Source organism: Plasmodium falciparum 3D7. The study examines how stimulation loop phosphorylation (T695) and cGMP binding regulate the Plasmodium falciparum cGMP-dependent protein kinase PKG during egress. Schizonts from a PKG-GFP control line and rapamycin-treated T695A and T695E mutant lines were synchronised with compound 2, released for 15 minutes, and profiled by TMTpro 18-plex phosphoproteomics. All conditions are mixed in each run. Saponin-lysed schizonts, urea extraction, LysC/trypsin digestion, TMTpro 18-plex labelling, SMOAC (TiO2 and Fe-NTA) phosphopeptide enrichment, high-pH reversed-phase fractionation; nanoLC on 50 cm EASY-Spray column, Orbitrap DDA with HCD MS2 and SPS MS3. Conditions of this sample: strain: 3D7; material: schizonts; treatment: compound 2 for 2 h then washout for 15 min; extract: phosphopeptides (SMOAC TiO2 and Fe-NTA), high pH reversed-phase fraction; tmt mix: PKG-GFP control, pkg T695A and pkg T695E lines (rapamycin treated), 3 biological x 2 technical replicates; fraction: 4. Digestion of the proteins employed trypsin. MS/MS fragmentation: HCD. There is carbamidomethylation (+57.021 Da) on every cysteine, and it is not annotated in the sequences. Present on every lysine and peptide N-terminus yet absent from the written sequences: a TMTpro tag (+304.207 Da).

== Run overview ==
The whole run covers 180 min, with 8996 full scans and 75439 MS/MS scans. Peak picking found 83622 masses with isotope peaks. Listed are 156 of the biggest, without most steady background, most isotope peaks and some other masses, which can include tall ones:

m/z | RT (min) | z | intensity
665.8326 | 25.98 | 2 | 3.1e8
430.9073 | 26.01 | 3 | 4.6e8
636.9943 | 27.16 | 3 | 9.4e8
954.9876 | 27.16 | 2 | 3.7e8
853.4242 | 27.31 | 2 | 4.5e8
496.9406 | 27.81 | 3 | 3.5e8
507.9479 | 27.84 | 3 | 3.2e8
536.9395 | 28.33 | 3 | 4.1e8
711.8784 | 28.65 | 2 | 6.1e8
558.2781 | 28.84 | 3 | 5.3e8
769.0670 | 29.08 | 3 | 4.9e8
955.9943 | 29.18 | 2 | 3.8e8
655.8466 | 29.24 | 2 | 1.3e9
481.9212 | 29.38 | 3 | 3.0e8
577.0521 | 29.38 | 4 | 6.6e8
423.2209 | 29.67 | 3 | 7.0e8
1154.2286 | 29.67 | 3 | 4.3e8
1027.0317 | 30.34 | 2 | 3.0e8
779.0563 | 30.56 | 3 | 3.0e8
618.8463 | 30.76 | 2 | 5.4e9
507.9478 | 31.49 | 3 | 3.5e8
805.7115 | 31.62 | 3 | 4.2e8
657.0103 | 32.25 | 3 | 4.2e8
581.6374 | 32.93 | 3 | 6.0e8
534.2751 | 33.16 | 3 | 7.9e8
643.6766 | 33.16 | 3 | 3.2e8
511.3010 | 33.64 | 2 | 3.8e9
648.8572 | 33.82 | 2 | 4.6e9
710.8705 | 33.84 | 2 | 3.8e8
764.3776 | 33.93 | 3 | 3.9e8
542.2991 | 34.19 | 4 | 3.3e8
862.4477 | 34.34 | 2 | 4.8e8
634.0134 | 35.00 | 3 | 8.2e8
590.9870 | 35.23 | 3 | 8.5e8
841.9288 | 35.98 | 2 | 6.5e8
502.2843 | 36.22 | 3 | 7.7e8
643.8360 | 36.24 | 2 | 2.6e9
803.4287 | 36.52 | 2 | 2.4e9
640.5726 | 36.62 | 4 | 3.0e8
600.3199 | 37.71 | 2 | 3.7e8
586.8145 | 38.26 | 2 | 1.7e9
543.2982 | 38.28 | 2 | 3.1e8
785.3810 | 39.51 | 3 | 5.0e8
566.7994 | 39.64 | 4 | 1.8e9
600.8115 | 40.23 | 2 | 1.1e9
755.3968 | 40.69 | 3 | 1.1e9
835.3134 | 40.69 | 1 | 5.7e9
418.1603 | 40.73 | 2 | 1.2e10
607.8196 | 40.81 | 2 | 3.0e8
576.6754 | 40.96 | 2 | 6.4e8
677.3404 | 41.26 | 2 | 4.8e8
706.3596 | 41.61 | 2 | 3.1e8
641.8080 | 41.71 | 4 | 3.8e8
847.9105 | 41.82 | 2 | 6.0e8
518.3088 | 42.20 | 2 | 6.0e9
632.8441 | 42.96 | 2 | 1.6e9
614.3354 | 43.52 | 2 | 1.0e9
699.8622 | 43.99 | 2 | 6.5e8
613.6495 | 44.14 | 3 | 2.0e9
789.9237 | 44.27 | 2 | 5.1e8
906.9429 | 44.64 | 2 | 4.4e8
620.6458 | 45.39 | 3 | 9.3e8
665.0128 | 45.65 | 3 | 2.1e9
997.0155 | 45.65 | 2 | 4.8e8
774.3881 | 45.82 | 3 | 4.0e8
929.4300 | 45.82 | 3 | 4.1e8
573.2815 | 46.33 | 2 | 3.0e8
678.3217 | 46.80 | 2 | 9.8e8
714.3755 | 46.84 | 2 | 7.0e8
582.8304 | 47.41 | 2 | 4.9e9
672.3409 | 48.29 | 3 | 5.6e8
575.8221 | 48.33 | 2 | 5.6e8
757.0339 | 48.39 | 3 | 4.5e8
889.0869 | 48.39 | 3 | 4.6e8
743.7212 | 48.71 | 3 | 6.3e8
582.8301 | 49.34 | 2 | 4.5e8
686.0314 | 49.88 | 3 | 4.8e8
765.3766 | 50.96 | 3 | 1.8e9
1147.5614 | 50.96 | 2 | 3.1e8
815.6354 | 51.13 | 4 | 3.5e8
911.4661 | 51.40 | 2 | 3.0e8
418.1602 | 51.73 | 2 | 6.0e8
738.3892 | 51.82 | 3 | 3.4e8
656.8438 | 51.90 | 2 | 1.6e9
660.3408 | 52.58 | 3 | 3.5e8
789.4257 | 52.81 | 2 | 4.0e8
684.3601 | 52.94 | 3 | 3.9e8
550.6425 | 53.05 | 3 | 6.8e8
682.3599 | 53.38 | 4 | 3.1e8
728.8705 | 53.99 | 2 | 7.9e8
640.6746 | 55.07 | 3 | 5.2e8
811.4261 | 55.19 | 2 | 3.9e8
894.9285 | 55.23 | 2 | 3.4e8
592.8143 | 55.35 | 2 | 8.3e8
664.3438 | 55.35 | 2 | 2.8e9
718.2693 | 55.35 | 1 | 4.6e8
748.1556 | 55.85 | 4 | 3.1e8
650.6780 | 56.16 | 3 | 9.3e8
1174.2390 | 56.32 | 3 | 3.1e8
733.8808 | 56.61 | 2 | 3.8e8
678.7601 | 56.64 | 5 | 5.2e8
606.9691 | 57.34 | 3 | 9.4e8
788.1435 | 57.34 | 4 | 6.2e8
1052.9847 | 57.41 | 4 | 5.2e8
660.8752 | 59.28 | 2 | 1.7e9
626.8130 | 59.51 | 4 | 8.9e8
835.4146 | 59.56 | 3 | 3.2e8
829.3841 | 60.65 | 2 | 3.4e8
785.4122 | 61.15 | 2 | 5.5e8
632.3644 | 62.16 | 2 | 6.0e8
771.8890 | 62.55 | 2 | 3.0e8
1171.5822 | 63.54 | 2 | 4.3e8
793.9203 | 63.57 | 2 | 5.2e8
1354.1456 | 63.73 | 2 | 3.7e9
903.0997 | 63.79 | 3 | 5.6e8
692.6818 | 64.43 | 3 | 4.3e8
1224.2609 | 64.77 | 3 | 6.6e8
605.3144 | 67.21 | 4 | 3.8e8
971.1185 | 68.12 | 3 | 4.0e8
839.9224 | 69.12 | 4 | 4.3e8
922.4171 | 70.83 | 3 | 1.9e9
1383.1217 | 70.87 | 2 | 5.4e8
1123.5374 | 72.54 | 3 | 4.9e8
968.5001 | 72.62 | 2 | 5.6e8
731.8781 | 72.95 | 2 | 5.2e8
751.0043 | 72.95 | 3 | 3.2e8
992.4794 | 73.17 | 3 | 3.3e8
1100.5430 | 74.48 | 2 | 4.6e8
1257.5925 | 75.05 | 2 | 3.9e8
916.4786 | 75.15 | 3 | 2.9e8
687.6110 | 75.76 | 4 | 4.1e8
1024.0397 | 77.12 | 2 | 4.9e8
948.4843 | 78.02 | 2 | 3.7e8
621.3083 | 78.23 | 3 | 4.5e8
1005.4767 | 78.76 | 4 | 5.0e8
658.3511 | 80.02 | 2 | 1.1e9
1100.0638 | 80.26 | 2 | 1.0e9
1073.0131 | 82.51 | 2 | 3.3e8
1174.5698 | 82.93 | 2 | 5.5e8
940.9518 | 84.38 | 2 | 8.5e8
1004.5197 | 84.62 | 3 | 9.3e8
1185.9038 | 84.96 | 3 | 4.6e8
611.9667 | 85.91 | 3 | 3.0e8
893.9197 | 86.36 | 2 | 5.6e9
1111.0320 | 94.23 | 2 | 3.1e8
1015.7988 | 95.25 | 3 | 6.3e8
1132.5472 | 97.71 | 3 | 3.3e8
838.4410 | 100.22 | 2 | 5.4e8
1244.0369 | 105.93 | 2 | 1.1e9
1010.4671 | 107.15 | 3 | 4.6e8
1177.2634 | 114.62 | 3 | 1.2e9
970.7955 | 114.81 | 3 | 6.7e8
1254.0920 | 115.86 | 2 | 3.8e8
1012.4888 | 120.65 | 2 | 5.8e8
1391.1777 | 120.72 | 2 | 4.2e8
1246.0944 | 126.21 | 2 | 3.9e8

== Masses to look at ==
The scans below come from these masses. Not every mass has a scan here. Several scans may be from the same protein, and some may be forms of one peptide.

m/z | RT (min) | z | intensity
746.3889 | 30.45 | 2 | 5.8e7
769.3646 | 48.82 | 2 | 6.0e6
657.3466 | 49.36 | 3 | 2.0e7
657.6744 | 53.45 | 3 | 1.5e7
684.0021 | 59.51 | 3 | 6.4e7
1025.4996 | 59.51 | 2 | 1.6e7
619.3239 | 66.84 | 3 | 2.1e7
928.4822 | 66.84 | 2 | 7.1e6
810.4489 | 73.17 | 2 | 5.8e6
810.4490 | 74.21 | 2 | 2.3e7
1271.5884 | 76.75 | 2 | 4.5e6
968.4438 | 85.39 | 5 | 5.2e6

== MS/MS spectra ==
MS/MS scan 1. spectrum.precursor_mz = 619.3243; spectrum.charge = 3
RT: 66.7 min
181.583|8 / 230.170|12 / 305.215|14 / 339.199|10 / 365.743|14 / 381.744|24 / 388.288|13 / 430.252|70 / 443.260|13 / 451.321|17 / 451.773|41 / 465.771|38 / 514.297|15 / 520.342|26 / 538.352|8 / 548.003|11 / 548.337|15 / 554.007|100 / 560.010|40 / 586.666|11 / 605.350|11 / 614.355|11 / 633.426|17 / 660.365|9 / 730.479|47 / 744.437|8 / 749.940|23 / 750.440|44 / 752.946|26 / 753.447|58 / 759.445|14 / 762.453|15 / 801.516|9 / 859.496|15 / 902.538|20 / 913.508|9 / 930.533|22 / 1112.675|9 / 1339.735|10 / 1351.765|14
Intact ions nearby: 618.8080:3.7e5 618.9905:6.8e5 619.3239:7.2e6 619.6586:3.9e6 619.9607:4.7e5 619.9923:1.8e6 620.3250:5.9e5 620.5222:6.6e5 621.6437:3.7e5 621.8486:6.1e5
Proposed peptides:
* RESLS[Phospho]APIS[Phospho]K (99%)
Source protein: Regulator of chromosome condensation, putative (PF3D7_0711500, C0H4M6)
Ions assigned:
181.583|8 <?> / 230.170|12 <?> / 305.215|14 <tag ion> / 339.199|10 <b3^2> / 365.743|14 <y4-H3PO4^2> / 381.744|24 <?> / 388.288|13 <?> / 430.252|70 <b5-H3PO4^2> / 443.260|13 <?> / 451.321|17 <y1> / 451.773|41 <?> / 465.771|38 <b6-H3PO4^2> / 514.297|15 <b7-H3PO4^2> / 520.342|26 <y2-H3PO4> / 538.352|8 <?> / 548.003|11 <?> / 548.337|15 <?> / 554.007|100 <?> / 560.010|40 <?> / 586.666|11 <p-H3PO4^3> / 605.350|11 <?> / 614.355|11 <?> / 633.426|17 <y3-H3PO4> / 660.365|9 <b3-NH3> / 730.479|47 <y4-H3PO4> / 744.437|8 <?> / 749.940|23 <?> / 750.440|44 <?> / 752.946|26 <?> / 753.447|58 <?> / 759.445|14 <?> / 762.453|15 <?> / 801.516|9 <y5-H3PO4> / 859.496|15 <b5-H3PO4> / 902.538|20 <?> / 913.508|9 <?> / 930.533|22 <b6-H3PO4> / 1112.675|9 <?> / 1339.735|10 <?> / 1351.765|14 <?>

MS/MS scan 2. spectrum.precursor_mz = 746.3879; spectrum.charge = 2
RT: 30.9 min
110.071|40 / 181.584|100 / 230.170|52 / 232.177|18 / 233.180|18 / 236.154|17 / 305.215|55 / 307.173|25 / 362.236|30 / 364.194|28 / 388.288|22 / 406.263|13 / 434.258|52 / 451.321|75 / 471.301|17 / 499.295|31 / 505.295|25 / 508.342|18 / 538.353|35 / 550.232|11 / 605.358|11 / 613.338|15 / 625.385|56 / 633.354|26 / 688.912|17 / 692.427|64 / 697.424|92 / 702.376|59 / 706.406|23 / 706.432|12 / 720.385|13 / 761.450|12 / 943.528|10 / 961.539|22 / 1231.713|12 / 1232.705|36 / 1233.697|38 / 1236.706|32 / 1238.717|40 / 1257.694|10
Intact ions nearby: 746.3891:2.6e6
Proposed peptides:
* EAQS[Phospho]PSGK (95%)
Source protein: Regulator of chromosome condensation, putative (PF3D7_0711500, C0H4M6)
Ions assigned:
110.071|40 <?> / 181.584|100 <?> / 230.170|52 <?> / 232.177|18 <?> / 233.180|18 <?> / 236.154|17 <?> / 305.215|55 <tag ion> / 307.173|25 <?> / 362.236|30 <?> / 364.194|28 <?> / 388.288|22 <?> / 406.263|13 <a1> / 434.258|52 <b1> / 451.321|75 <y1> / 471.301|17 <?> / 499.295|31 <?> / 505.295|25 <b2> / 508.342|18 <y2> / 538.353|35 <?> / 550.232|11 <?> / 605.358|11 <a3> / 613.338|15 <?> / 625.385|56 <?> / 633.354|26 <b3> / 688.912|17 <?> / 692.427|64 <y4> / 697.424|92 <?> / 702.376|59 <b4-H3PO4> / 706.406|23 <?> / 706.432|12 <?> / 720.385|13 <?> / 761.450|12 <y5-H3PO4> / 943.528|10 <?> / 961.539|22 <?> / 1231.713|12 <?> / 1232.705|36 <?> / 1233.697|38 <?> / 1236.706|32 <?> / 1238.717|40 <?> / 1257.694|10 <?>

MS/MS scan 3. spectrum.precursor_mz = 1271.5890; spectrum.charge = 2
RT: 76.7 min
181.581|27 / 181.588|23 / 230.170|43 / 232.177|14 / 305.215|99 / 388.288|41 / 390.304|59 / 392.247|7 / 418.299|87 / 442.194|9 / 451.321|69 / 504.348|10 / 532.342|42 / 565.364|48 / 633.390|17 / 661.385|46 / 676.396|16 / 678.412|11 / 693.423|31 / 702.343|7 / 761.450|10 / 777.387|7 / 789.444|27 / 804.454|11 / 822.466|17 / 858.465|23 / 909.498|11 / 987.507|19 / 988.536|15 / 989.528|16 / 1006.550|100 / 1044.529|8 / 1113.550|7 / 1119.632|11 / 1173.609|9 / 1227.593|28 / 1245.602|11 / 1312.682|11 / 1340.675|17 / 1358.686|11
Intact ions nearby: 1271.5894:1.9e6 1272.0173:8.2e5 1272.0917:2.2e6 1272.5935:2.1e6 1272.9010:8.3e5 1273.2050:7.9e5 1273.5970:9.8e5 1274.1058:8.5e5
Proposed peptides:
* INEQS[Phospho]EGS[Phospho]NLPSEQNK (98%)
Source protein: Regulator of chromosome condensation, putative (PF3D7_0711500, C0H4M6)
Ions assigned:
181.581|27 <?> / 181.588|23 <?> / 230.170|43 <?> / 232.177|14 <?> / 305.215|99 <tag ion> / 388.288|41 <?> / 390.304|59 <a1> / 392.247|7 <?> / 418.299|87 <b1> / 442.194|9 <PSEQ internal> / 451.321|69 <y1> / 504.348|10 <a2> / 532.342|42 <b2> / 565.364|48 <y2> / 633.390|17 <a3> / 661.385|46 <b3> / 676.396|16 <y3-NH3> / 678.412|11 <?> / 693.423|31 <y3> / 702.343|7 <?> / 761.450|10 <a4> / 777.387|7 <?> / 789.444|27 <b4> / 804.454|11 <y4-H2O> / 822.466|17 <y4> / 858.465|23 <b5-H3PO4> / 909.498|11 <y5> / 987.507|19 <b6-H3PO4> / 988.536|15 <y6-H2O> / 989.528|16 <y6-NH3> / 1006.550|100 <y6> / 1044.529|8 <b7-H3PO4> / 1113.550|7 <?> / 1119.632|11 <y7> / 1173.609|9 <?> / 1227.593|28 <?> / 1245.602|11 <?> / 1312.682|11 <?> / 1340.675|17 <?> / 1358.686|11 <?>

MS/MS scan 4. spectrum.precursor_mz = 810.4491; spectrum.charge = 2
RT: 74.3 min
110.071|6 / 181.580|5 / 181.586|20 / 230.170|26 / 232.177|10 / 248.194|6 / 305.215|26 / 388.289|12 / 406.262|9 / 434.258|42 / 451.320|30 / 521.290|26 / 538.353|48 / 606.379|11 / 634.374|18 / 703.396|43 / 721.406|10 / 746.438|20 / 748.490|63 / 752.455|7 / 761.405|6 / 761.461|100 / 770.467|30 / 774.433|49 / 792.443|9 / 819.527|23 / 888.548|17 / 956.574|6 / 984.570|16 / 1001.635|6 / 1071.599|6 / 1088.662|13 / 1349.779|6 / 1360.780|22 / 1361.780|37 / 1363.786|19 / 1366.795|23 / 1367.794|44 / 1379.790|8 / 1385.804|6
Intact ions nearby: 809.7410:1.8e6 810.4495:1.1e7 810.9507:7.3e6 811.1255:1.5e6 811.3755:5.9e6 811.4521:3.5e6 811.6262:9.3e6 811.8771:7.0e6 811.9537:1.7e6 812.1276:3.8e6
Proposed peptides:
* ESLS[Phospho]APISK (99%)
Source protein: Regulator of chromosome condensation, putative (PF3D7_0711500, C0H4M6)
Ions assigned:
110.071|6 <?> / 181.580|5 <?> / 181.586|20 <?> / 230.170|26 <?> / 232.177|10 <?> / 248.194|6 <?> / 305.215|26 <tag ion> / 388.289|12 <?> / 406.262|9 <a1> / 434.258|42 <b1> / 451.320|30 <y1> / 521.290|26 <b2> / 538.353|48 <y2> / 606.379|11 <a3> / 634.374|18 <b3> / 703.396|43 <b4-H3PO4> / 721.406|10 <?> / 746.438|20 <?> / 748.490|63 <y4> / 752.455|7 <?> / 761.405|6 <?> / 761.461|100 <p-H3PO4^2> / 770.467|30 <?> / 774.433|49 <b5-H3PO4> / 792.443|9 <?> / 819.527|23 <y5> / 888.548|17 <y6-H3PO4> / 956.574|6 <?> / 984.570|16 <b7-H3PO4> / 1001.635|6 <y7-H3PO4> / 1071.599|6 <b8-H3PO4> / 1088.662|13 <y8-H3PO4> / 1349.779|6 <?> / 1360.780|22 <?> / 1361.780|37 <?> / 1363.786|19 <?> / 1366.795|23 <?> / 1367.794|44 <?> / 1379.790|8 <?> / 1385.804|6 <?>

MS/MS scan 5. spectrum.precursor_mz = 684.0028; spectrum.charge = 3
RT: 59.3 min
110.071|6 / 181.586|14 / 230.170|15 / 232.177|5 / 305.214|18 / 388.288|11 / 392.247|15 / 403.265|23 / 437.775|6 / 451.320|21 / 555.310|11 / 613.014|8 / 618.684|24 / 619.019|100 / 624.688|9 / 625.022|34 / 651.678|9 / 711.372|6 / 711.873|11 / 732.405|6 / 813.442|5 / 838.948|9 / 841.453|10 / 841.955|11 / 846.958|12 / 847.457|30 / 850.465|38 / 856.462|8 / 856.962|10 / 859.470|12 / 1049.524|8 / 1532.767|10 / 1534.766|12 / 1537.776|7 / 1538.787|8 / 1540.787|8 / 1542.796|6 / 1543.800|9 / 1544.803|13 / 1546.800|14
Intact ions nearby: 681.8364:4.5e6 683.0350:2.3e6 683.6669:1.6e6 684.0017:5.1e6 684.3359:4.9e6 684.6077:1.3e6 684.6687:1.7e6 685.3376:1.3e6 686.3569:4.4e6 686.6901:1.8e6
Proposed peptides:
* SYLS[Phospho]NES[Phospho]PTRK (90%)
Source protein: Regulator of chromosome condensation, putative (PF3D7_0711500, C0H4M6)
Ions assigned:
110.071|6 <?> / 181.586|14 <?> / 230.170|15 <?> / 232.177|5 <?> / 305.214|18 <tag ion> / 388.288|11 <?> / 392.247|15 <b1> / 403.265|23 <y4^2> / 437.775|6 <y5-H3PO4^2> / 451.320|21 <y1> / 555.310|11 <b2> / 613.014|8 <?> / 618.684|24 <?> / 619.019|100 <?> / 624.688|9 <?> / 625.022|34 <?> / 651.678|9 <?> / 711.372|6 <?> / 711.873|11 <?> / 732.405|6 <?> / 813.442|5 <?> / 838.948|9 <?> / 841.453|10 <?> / 841.955|11 <?> / 846.958|12 <?> / 847.457|30 <?> / 850.465|38 <?> / 856.462|8 <?> / 856.962|10 <?> / 859.470|12 <?> / 1049.524|8 <?> / 1532.767|10 <?> / 1534.766|12 <?> / 1537.776|7 <?> / 1538.787|8 <?> / 1540.787|8 <?> / 1542.796|6 <?> / 1543.800|9 <?> / 1544.803|13 <?> / 1546.800|14 <?>

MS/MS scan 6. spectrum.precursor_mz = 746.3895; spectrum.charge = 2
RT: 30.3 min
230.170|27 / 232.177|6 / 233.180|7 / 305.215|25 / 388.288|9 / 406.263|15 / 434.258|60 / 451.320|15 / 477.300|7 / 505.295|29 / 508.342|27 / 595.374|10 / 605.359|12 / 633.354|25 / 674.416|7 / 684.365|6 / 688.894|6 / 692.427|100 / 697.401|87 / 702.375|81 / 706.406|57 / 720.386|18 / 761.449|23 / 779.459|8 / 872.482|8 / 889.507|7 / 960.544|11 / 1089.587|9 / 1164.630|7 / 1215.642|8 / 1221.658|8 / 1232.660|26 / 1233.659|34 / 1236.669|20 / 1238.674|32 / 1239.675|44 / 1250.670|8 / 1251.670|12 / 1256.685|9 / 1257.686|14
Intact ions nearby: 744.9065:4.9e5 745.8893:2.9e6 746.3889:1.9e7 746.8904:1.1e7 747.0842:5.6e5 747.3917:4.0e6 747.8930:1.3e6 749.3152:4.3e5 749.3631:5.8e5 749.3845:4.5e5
Same precursor as scan 2. Shared peaks include that scan's b1, b2, b3, y1, y2 and y4.
Proposed peptides:
* EAQS[Phospho]PSGK (99%)
Source protein: Regulator of chromosome condensation, putative (PF3D7_0711500, C0H4M6)
Ions assigned:
230.170|27 <?> / 232.177|6 <?> / 233.180|7 <?> / 305.215|25 <tag ion> / 388.288|9 <?> / 406.263|15 <a1> / 434.258|60 <b1> / 451.320|15 <y1> / 477.300|7 <a2> / 505.295|29 <b2> / 508.342|27 <y2> / 595.374|10 <y3> / 605.359|12 <a3> / 633.354|25 <b3> / 674.416|7 <y4-H2O> / 684.365|6 <?> / 688.894|6 <?> / 692.427|100 <y4> / 697.401|87 <p-H3PO4^2> / 702.375|81 <b4-H3PO4> / 706.406|57 <?> / 720.386|18 <?> / 761.449|23 <y5-H3PO4> / 779.459|8 <?> / 872.482|8 <?> / 889.507|7 <y6-H3PO4> / 960.544|11 <y7-H3PO4> / 1089.587|9 <?> / 1164.630|7 <?> / 1215.642|8 <?> / 1221.658|8 <?> / 1232.660|26 <?> / 1233.659|34 <?> / 1236.669|20 <?> / 1238.674|32 <?> / 1239.675|44 <?> / 1250.670|8 <?> / 1251.670|12 <?> / 1256.685|9 <?> / 1257.686|14 <?>

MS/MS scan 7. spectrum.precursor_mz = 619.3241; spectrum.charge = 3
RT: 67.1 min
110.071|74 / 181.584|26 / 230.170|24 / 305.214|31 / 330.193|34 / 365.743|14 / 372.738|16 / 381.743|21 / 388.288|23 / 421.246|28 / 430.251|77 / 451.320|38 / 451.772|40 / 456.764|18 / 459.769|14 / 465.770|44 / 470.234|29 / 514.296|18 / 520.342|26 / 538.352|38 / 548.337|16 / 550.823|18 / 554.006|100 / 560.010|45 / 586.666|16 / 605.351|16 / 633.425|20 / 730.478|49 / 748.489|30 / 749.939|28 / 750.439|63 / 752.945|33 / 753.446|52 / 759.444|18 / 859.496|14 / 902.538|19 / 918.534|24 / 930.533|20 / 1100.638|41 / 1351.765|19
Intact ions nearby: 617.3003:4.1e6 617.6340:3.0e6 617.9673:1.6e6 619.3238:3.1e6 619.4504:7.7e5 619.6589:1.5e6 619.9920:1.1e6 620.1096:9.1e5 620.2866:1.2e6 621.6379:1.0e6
Proposed peptides:
* RES[Phospho]LSAPIS[Phospho]K (65%)
* RESLS[Phospho]APIS[Phospho]K (30%)
The site of the modification is ambiguous.
Source protein: Regulator of chromosome condensation, putative (PF3D7_0711500, C0H4M6)
Ions assigned, assuming the first:
110.071|74 <?> / 181.584|26 <?> / 230.170|24 <?> / 305.214|31 <tag ion> / 330.193|34 <b3-H3PO4^2> / 365.743|14 <y4-H3PO4^2> / 372.738|16 <?> / 381.743|21 <?> / 388.288|23 <?> / 421.246|28 <?> / 430.251|77 <b5-H3PO4^2> / 451.320|38 <y1> / 451.772|40 <?> / 456.764|18 <?> / 459.769|14 <?> / 465.770|44 <b6-H3PO4^2> / 470.234|29 <b5-H2O^2> / 514.296|18 <b7-H3PO4^2> / 520.342|26 <y2-H3PO4> / 538.352|38 <?> / 548.337|16 <?> / 550.823|18 <?> / 554.006|100 <?> / 560.010|45 <?> / 586.666|16 <p-H3PO4^3> / 605.351|16 <?> / 633.425|20 <y3-H3PO4> / 730.478|49 <y4-H3PO4> / 748.489|30 <?> / 749.939|28 <?> / 750.439|63 <?> / 752.945|33 <?> / 753.446|52 <?> / 759.444|18 <?> / 859.496|14 <b5-H3PO4> / 902.538|19 <?> / 918.534|24 <?> / 930.533|20 <b6-H3PO4> / 1100.638|41 <?> / 1351.765|19 <?>

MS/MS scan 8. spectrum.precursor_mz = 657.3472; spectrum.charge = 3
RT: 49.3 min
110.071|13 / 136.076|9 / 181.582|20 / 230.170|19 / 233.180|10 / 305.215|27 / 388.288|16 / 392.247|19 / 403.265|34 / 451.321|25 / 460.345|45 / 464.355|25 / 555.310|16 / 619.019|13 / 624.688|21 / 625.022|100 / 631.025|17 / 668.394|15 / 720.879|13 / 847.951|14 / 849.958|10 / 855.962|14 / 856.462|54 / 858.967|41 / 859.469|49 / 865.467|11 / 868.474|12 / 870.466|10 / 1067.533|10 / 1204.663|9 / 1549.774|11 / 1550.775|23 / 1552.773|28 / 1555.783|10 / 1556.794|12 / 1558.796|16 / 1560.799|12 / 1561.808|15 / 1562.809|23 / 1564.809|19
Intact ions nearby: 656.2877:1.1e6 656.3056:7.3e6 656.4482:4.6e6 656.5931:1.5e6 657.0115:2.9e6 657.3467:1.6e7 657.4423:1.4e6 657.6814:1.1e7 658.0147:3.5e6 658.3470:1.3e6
Relative to scan 5, the neutral mass is about 79.97 Da lighter. Recurring here: scan 5's b1, b2, y1 and y4^2.
Proposed peptides:
* SYLSNES[Phospho]PTRK (85%)
* SYLS[Phospho]NESPTRK (10%)
The site of the modification is ambiguous.
Source protein: Regulator of chromosome condensation, putative (PF3D7_0711500, C0H4M6)
Ions assigned, assuming the first:
110.071|13 <?> / 136.076|9 <immonium Y> / 181.582|20 <?> / 230.170|19 <?> / 233.180|10 <?> / 305.215|27 <tag ion> / 388.288|16 <?> / 392.247|19 <b1> / 403.265|34 <y4^2> / 451.321|25 <y1> / 460.345|45 <?> / 464.355|25 <?> / 555.310|16 <b2> / 619.019|13 <?> / 624.688|21 <p-H3PO4^3> / 625.022|100 <?> / 631.025|17 <?> / 668.394|15 <b3> / 720.879|13 <?> / 847.951|14 <?> / 849.958|10 <?> / 855.962|14 <?> / 856.462|54 <?> / 858.967|41 <?> / 859.469|49 <?> / 865.467|11 <?> / 868.474|12 <?> / 870.466|10 <?> / 1067.533|10 <b7-H3PO4> / 1204.663|9 <y8-H3PO4> / 1549.774|11 <?> / 1550.775|23 <?> / 1552.773|28 <?> / 1555.783|10 <?> / 1556.794|12 <?> / 1558.796|16 <?> / 1560.799|12 <?> / 1561.808|15 <?> / 1562.809|23 <?> / 1564.809|19 <?>

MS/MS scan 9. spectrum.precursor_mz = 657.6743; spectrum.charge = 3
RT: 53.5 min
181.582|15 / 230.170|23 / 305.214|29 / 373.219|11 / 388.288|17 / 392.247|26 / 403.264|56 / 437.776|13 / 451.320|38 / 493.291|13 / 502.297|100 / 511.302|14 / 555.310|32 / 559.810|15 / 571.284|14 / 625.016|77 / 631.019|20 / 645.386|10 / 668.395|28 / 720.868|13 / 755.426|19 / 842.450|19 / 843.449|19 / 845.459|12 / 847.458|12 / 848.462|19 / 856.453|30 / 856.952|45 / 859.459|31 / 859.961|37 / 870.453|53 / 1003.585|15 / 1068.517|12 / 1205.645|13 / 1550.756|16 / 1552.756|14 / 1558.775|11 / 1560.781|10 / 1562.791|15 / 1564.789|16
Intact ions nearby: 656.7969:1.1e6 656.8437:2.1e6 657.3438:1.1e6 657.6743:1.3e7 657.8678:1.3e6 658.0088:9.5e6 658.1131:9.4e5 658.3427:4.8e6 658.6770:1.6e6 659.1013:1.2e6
Proposed peptides:
* SYLS[Phospho]N[Deamidated]ESPTRK (45%)
Source protein: Regulator of chromosome condensation, putative (PF3D7_0711500, C0H4M6), if the peptide is right
Ions assigned:
181.582|15 <?> / 230.170|23 <?> / 305.214|29 <tag ion> / 373.219|11 <?> / 388.288|17 <?> / 392.247|26 <b1> / 403.264|56 <y4^2> / 437.776|13 <y5-H2O^2> / 451.320|38 <y1> / 493.291|13 <?> / 502.297|100 <y6-H2O^2> / 511.302|14 <y6^2> / 555.310|32 <b2> / 559.810|15 <y7-H2O^2> / 571.284|14 <?> / 625.016|77 <p-H3PO4^3> / 631.019|20 <?> / 645.386|10 <?> / 668.395|28 <b3> / 720.868|13 <?> / 755.426|19 <?> / 842.450|19 <?> / 843.449|19 <?> / 845.459|12 <?> / 847.458|12 <?> / 848.462|19 <?> / 856.453|30 <?> / 856.952|45 <?> / 859.459|31 <?> / 859.961|37 <?> / 870.453|53 <?> / 1003.585|15 <y6-H2O> / 1068.517|12 <b7-H3PO4> / 1205.645|13 <y8-H3PO4> / 1550.756|16 <?> / 1552.756|14 <?> / 1558.775|11 <?> / 1560.781|10 <?> / 1562.791|15 <?> / 1564.789|16 <?>

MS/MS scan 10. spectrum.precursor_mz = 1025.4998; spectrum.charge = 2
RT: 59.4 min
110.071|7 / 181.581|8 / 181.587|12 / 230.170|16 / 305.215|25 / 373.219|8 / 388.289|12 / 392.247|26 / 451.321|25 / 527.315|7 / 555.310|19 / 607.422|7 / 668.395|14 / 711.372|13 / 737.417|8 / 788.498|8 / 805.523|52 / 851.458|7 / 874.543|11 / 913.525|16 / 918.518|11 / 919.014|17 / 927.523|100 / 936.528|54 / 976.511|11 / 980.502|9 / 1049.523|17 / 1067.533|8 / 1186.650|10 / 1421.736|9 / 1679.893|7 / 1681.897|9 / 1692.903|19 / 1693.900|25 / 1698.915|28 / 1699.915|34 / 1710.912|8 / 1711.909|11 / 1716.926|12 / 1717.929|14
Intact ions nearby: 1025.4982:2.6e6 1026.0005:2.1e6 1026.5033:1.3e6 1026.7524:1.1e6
Same neutral mass as scan 5, at another charge and at about the same time. Shared peaks include that scan's b1, b2 and y1.
Proposed peptides:
* SYLS[Phospho]NES[Phospho]PTRK (99%)
Source protein: Regulator of chromosome condensation, putative (PF3D7_0711500, C0H4M6)
Ions assigned:
110.071|7 <?> / 181.581|8 <?> / 181.587|12 <?> / 230.170|16 <?> / 305.215|25 <tag ion> / 373.219|8 <?> / 388.289|12 <?> / 392.247|26 <b1> / 451.321|25 <y1> / 527.315|7 <a2> / 555.310|19 <b2> / 607.422|7 <y2> / 668.395|14 <b3> / 711.372|13 <?> / 737.417|8 <b4-H3PO4> / 788.498|8 <y4-NH3> / 805.523|52 <y4> / 851.458|7 <b5-H3PO4> / 874.543|11 <y5-H3PO4> / 913.525|16 <?> / 918.518|11 <?> / 919.014|17 <?> / 927.523|100 <?> / 936.528|54 <?> / 976.511|11 <p-H3PO4^2> / 980.502|9 <b6-H3PO4> / 1049.523|17 <?> / 1067.533|8 <?> / 1186.650|10 <?> / 1421.736|9 <?> / 1679.893|7 <?> / 1681.897|9 <?> / 1692.903|19 <?> / 1693.900|25 <?> / 1698.915|28 <?> / 1699.915|34 <?> / 1710.912|8 <?> / 1711.909|11 <?> / 1716.926|12 <?> / 1717.929|14 <?>

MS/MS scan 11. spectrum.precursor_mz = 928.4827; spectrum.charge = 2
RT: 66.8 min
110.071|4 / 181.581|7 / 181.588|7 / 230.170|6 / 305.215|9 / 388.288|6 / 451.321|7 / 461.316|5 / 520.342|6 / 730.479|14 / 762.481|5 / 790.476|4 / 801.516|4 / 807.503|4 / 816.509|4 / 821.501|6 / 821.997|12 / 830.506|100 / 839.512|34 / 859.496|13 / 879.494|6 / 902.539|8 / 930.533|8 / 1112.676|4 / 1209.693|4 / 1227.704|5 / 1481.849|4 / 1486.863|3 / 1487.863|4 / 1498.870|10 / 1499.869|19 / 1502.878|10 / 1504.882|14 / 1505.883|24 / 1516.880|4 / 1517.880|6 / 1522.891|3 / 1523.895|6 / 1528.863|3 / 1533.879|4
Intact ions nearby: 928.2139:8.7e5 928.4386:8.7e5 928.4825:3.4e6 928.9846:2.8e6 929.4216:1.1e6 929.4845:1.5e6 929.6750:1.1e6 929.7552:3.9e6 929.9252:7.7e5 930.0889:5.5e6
Proposed peptides:
* RESLS[Phospho]APIS[Phospho]K (95%)
Source protein: Regulator of chromosome condensation, putative (PF3D7_0711500, C0H4M6)
Ions assigned:
110.071|4 <?> / 181.581|7 <?> / 181.588|7 <?> / 230.170|6 <?> / 305.215|9 <tag ion> / 388.288|6 <?> / 451.321|7 <y1> / 461.316|5 <b1> / 520.342|6 <y2-H3PO4> / 730.479|14 <y4-H3PO4> / 762.481|5 <a4> / 790.476|4 <b4> / 801.516|4 <y5-H3PO4> / 807.503|4 <?> / 816.509|4 <?> / 821.501|6 <?> / 821.997|12 <?> / 830.506|100 <?> / 839.512|34 <?> / 859.496|13 <b5-H3PO4> / 879.494|6 <p-H3PO4^2> / 902.539|8 <?> / 930.533|8 <b6-H3PO4> / 1112.676|4 <?> / 1209.693|4 <?> / 1227.704|5 <?> / 1481.849|4 <?> / 1486.863|3 <?> / 1487.863|4 <?> / 1498.870|10 <?> / 1499.869|19 <?> / 1502.878|10 <?> / 1504.882|14 <?> / 1505.883|24 <?> / 1516.880|4 <?> / 1517.880|6 <?> / 1522.891|3 <?> / 1523.895|6 <?> / 1528.863|3 <?> / 1533.879|4 <?>

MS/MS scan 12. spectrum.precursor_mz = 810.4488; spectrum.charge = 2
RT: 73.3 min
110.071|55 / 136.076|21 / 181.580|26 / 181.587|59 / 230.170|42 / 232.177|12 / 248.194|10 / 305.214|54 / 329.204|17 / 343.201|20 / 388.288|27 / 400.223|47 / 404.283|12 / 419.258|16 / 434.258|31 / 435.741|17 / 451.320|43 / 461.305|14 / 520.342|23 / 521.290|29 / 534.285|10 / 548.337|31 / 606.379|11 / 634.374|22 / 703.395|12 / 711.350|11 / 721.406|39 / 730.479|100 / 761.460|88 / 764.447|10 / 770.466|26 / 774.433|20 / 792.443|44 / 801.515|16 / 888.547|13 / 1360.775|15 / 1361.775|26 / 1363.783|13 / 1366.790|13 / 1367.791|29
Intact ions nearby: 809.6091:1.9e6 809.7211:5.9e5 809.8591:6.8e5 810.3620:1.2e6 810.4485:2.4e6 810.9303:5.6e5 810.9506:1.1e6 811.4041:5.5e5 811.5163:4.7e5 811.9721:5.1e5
Same precursor as scan 4. A modification may sit on another residue here, which would move the fragments between the two sites. The peaks in common include scan 4's b1, b2, b3 and y1.
Proposed peptides:
* ESLSAPIS[Phospho]K (99%)
Source protein: Regulator of chromosome condensation, putative (PF3D7_0711500, C0H4M6)
Ions assigned:
110.071|55 <?> / 136.076|21 <?> / 181.580|26 <?> / 181.587|59 <?> / 230.170|42 <?> / 232.177|12 <?> / 248.194|10 <?> / 305.214|54 <tag ion> / 329.204|17 <?> / 343.201|20 <?> / 388.288|27 <?> / 400.223|47 <?> / 404.283|12 <?> / 419.258|16 <?> / 434.258|31 <b1> / 435.741|17 <?> / 451.320|43 <y1> / 461.305|14 <?> / 520.342|23 <y2-H3PO4> / 521.290|29 <b2> / 534.285|10 <?> / 548.337|31 <?> / 606.379|11 <a3> / 634.374|22 <b3> / 703.395|12 <b4-H2O> / 711.350|11 <?> / 721.406|39 <b4> / 730.479|100 <y4-H3PO4> / 761.460|88 <p-H3PO4^2> / 764.447|10 <a5> / 770.466|26 <?> / 774.433|20 <b5-H2O> / 792.443|44 <b5> / 801.515|16 <y5-H3PO4> / 888.547|13 <y6-H3PO4> / 1360.775|15 <?> / 1361.775|26 <?> / 1363.783|13 <?> / 1366.790|13 <?> / 1367.791|29 <?>

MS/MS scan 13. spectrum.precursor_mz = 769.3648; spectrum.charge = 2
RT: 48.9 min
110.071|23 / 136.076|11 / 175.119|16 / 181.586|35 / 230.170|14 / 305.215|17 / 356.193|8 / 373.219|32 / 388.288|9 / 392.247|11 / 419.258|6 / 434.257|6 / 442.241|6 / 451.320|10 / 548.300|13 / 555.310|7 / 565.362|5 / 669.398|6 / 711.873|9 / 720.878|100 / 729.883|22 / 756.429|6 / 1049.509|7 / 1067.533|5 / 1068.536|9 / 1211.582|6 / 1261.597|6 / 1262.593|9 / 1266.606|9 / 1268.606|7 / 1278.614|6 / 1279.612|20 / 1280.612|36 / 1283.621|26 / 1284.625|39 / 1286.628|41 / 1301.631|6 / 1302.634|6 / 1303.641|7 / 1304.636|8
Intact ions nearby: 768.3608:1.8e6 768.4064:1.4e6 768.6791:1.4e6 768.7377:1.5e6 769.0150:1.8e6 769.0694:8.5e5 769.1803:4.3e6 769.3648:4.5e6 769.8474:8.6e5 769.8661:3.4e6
Proposed peptides:
* SYLSNES[Phospho]PTR (90%)
* SYLS[Phospho]NESPTR (10%)
The site of the modification is ambiguous.
Source protein: Regulator of chromosome condensation, putative (PF3D7_0711500, C0H4M6)
Ions assigned, assuming the first:
110.071|23 <?> / 136.076|11 <immonium Y> / 175.119|16 <y1> / 181.586|35 <?> / 230.170|14 <?> / 305.215|17 <tag ion> / 356.193|8 <y3-NH3> / 373.219|32 <y3> / 388.288|9 <?> / 392.247|11 <b1> / 419.258|6 <?> / 434.257|6 <?> / 442.241|6 <y4-H3PO4> / 451.320|10 <?> / 548.300|13 <?> / 555.310|7 <b2> / 565.362|5 <?> / 669.398|6 <?> / 711.873|9 <?> / 720.878|100 <?> / 729.883|22 <?> / 756.429|6 <?> / 1049.509|7 <?> / 1067.533|5 <b7-H3PO4> / 1068.536|9 <?> / 1211.582|6 <?> / 1261.597|6 <?> / 1262.593|9 <?> / 1266.606|9 <?> / 1268.606|7 <?> / 1278.614|6 <?> / 1279.612|20 <?> / 1280.612|36 <?> / 1283.621|26 <?> / 1284.625|39 <?> / 1286.628|41 <?> / 1301.631|6 <?> / 1302.634|6 <?> / 1303.641|7 <?> / 1304.636|8 <?>

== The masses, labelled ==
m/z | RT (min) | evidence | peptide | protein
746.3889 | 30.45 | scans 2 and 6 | EAQS[Phospho]PSGK | Regulator of chromosome condensation, putative (C0H4M6)
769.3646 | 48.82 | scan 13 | SYLSNES[Phospho]PTR (site uncertain) | Regulator of chromosome condensation, putative (C0H4M6)
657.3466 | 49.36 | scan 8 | SYLSNES[Phospho]PTRK (site uncertain) | Regulator of chromosome condensation, putative (C0H4M6)
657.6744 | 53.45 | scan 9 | SYLS[Phospho]N[Deamidated]ESPTRK (only a guess) | Regulator of chromosome condensation, putative (C0H4M6), if the peptide is right
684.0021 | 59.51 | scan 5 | SYLS[Phospho]NES[Phospho]PTRK | Regulator of chromosome condensation, putative (C0H4M6)
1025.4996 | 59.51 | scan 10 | SYLS[Phospho]NES[Phospho]PTRK | Regulator of chromosome condensation, putative (C0H4M6)
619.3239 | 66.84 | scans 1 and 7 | RESLS[Phospho]APIS[Phospho]K | Regulator of chromosome condensation, putative (C0H4M6)
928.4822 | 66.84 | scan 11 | RESLS[Phospho]APIS[Phospho]K | Regulator of chromosome condensation, putative (C0H4M6)
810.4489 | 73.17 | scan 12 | ESLSAPIS[Phospho]K | Regulator of chromosome condensation, putative (C0H4M6)
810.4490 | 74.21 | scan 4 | ESLS[Phospho]APISK | Regulator of chromosome condensation, putative (C0H4M6)
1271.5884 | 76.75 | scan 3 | INEQS[Phospho]EGS[Phospho]NLPSEQNK | Regulator of chromosome condensation, putative (C0H4M6)
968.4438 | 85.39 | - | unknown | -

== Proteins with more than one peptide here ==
- Scans 1, 2, 3, 4, 5, 6, 7, 8, 10, 11, 12 and 13: 6 peptides of Regulator of chromosome condensation, putative (PF3D7_0711500, C0H4M6). These scans cover residues 573-588, 597-607, 655-662 and 672-681 of its 688 residues. Scan 9 may belong here too.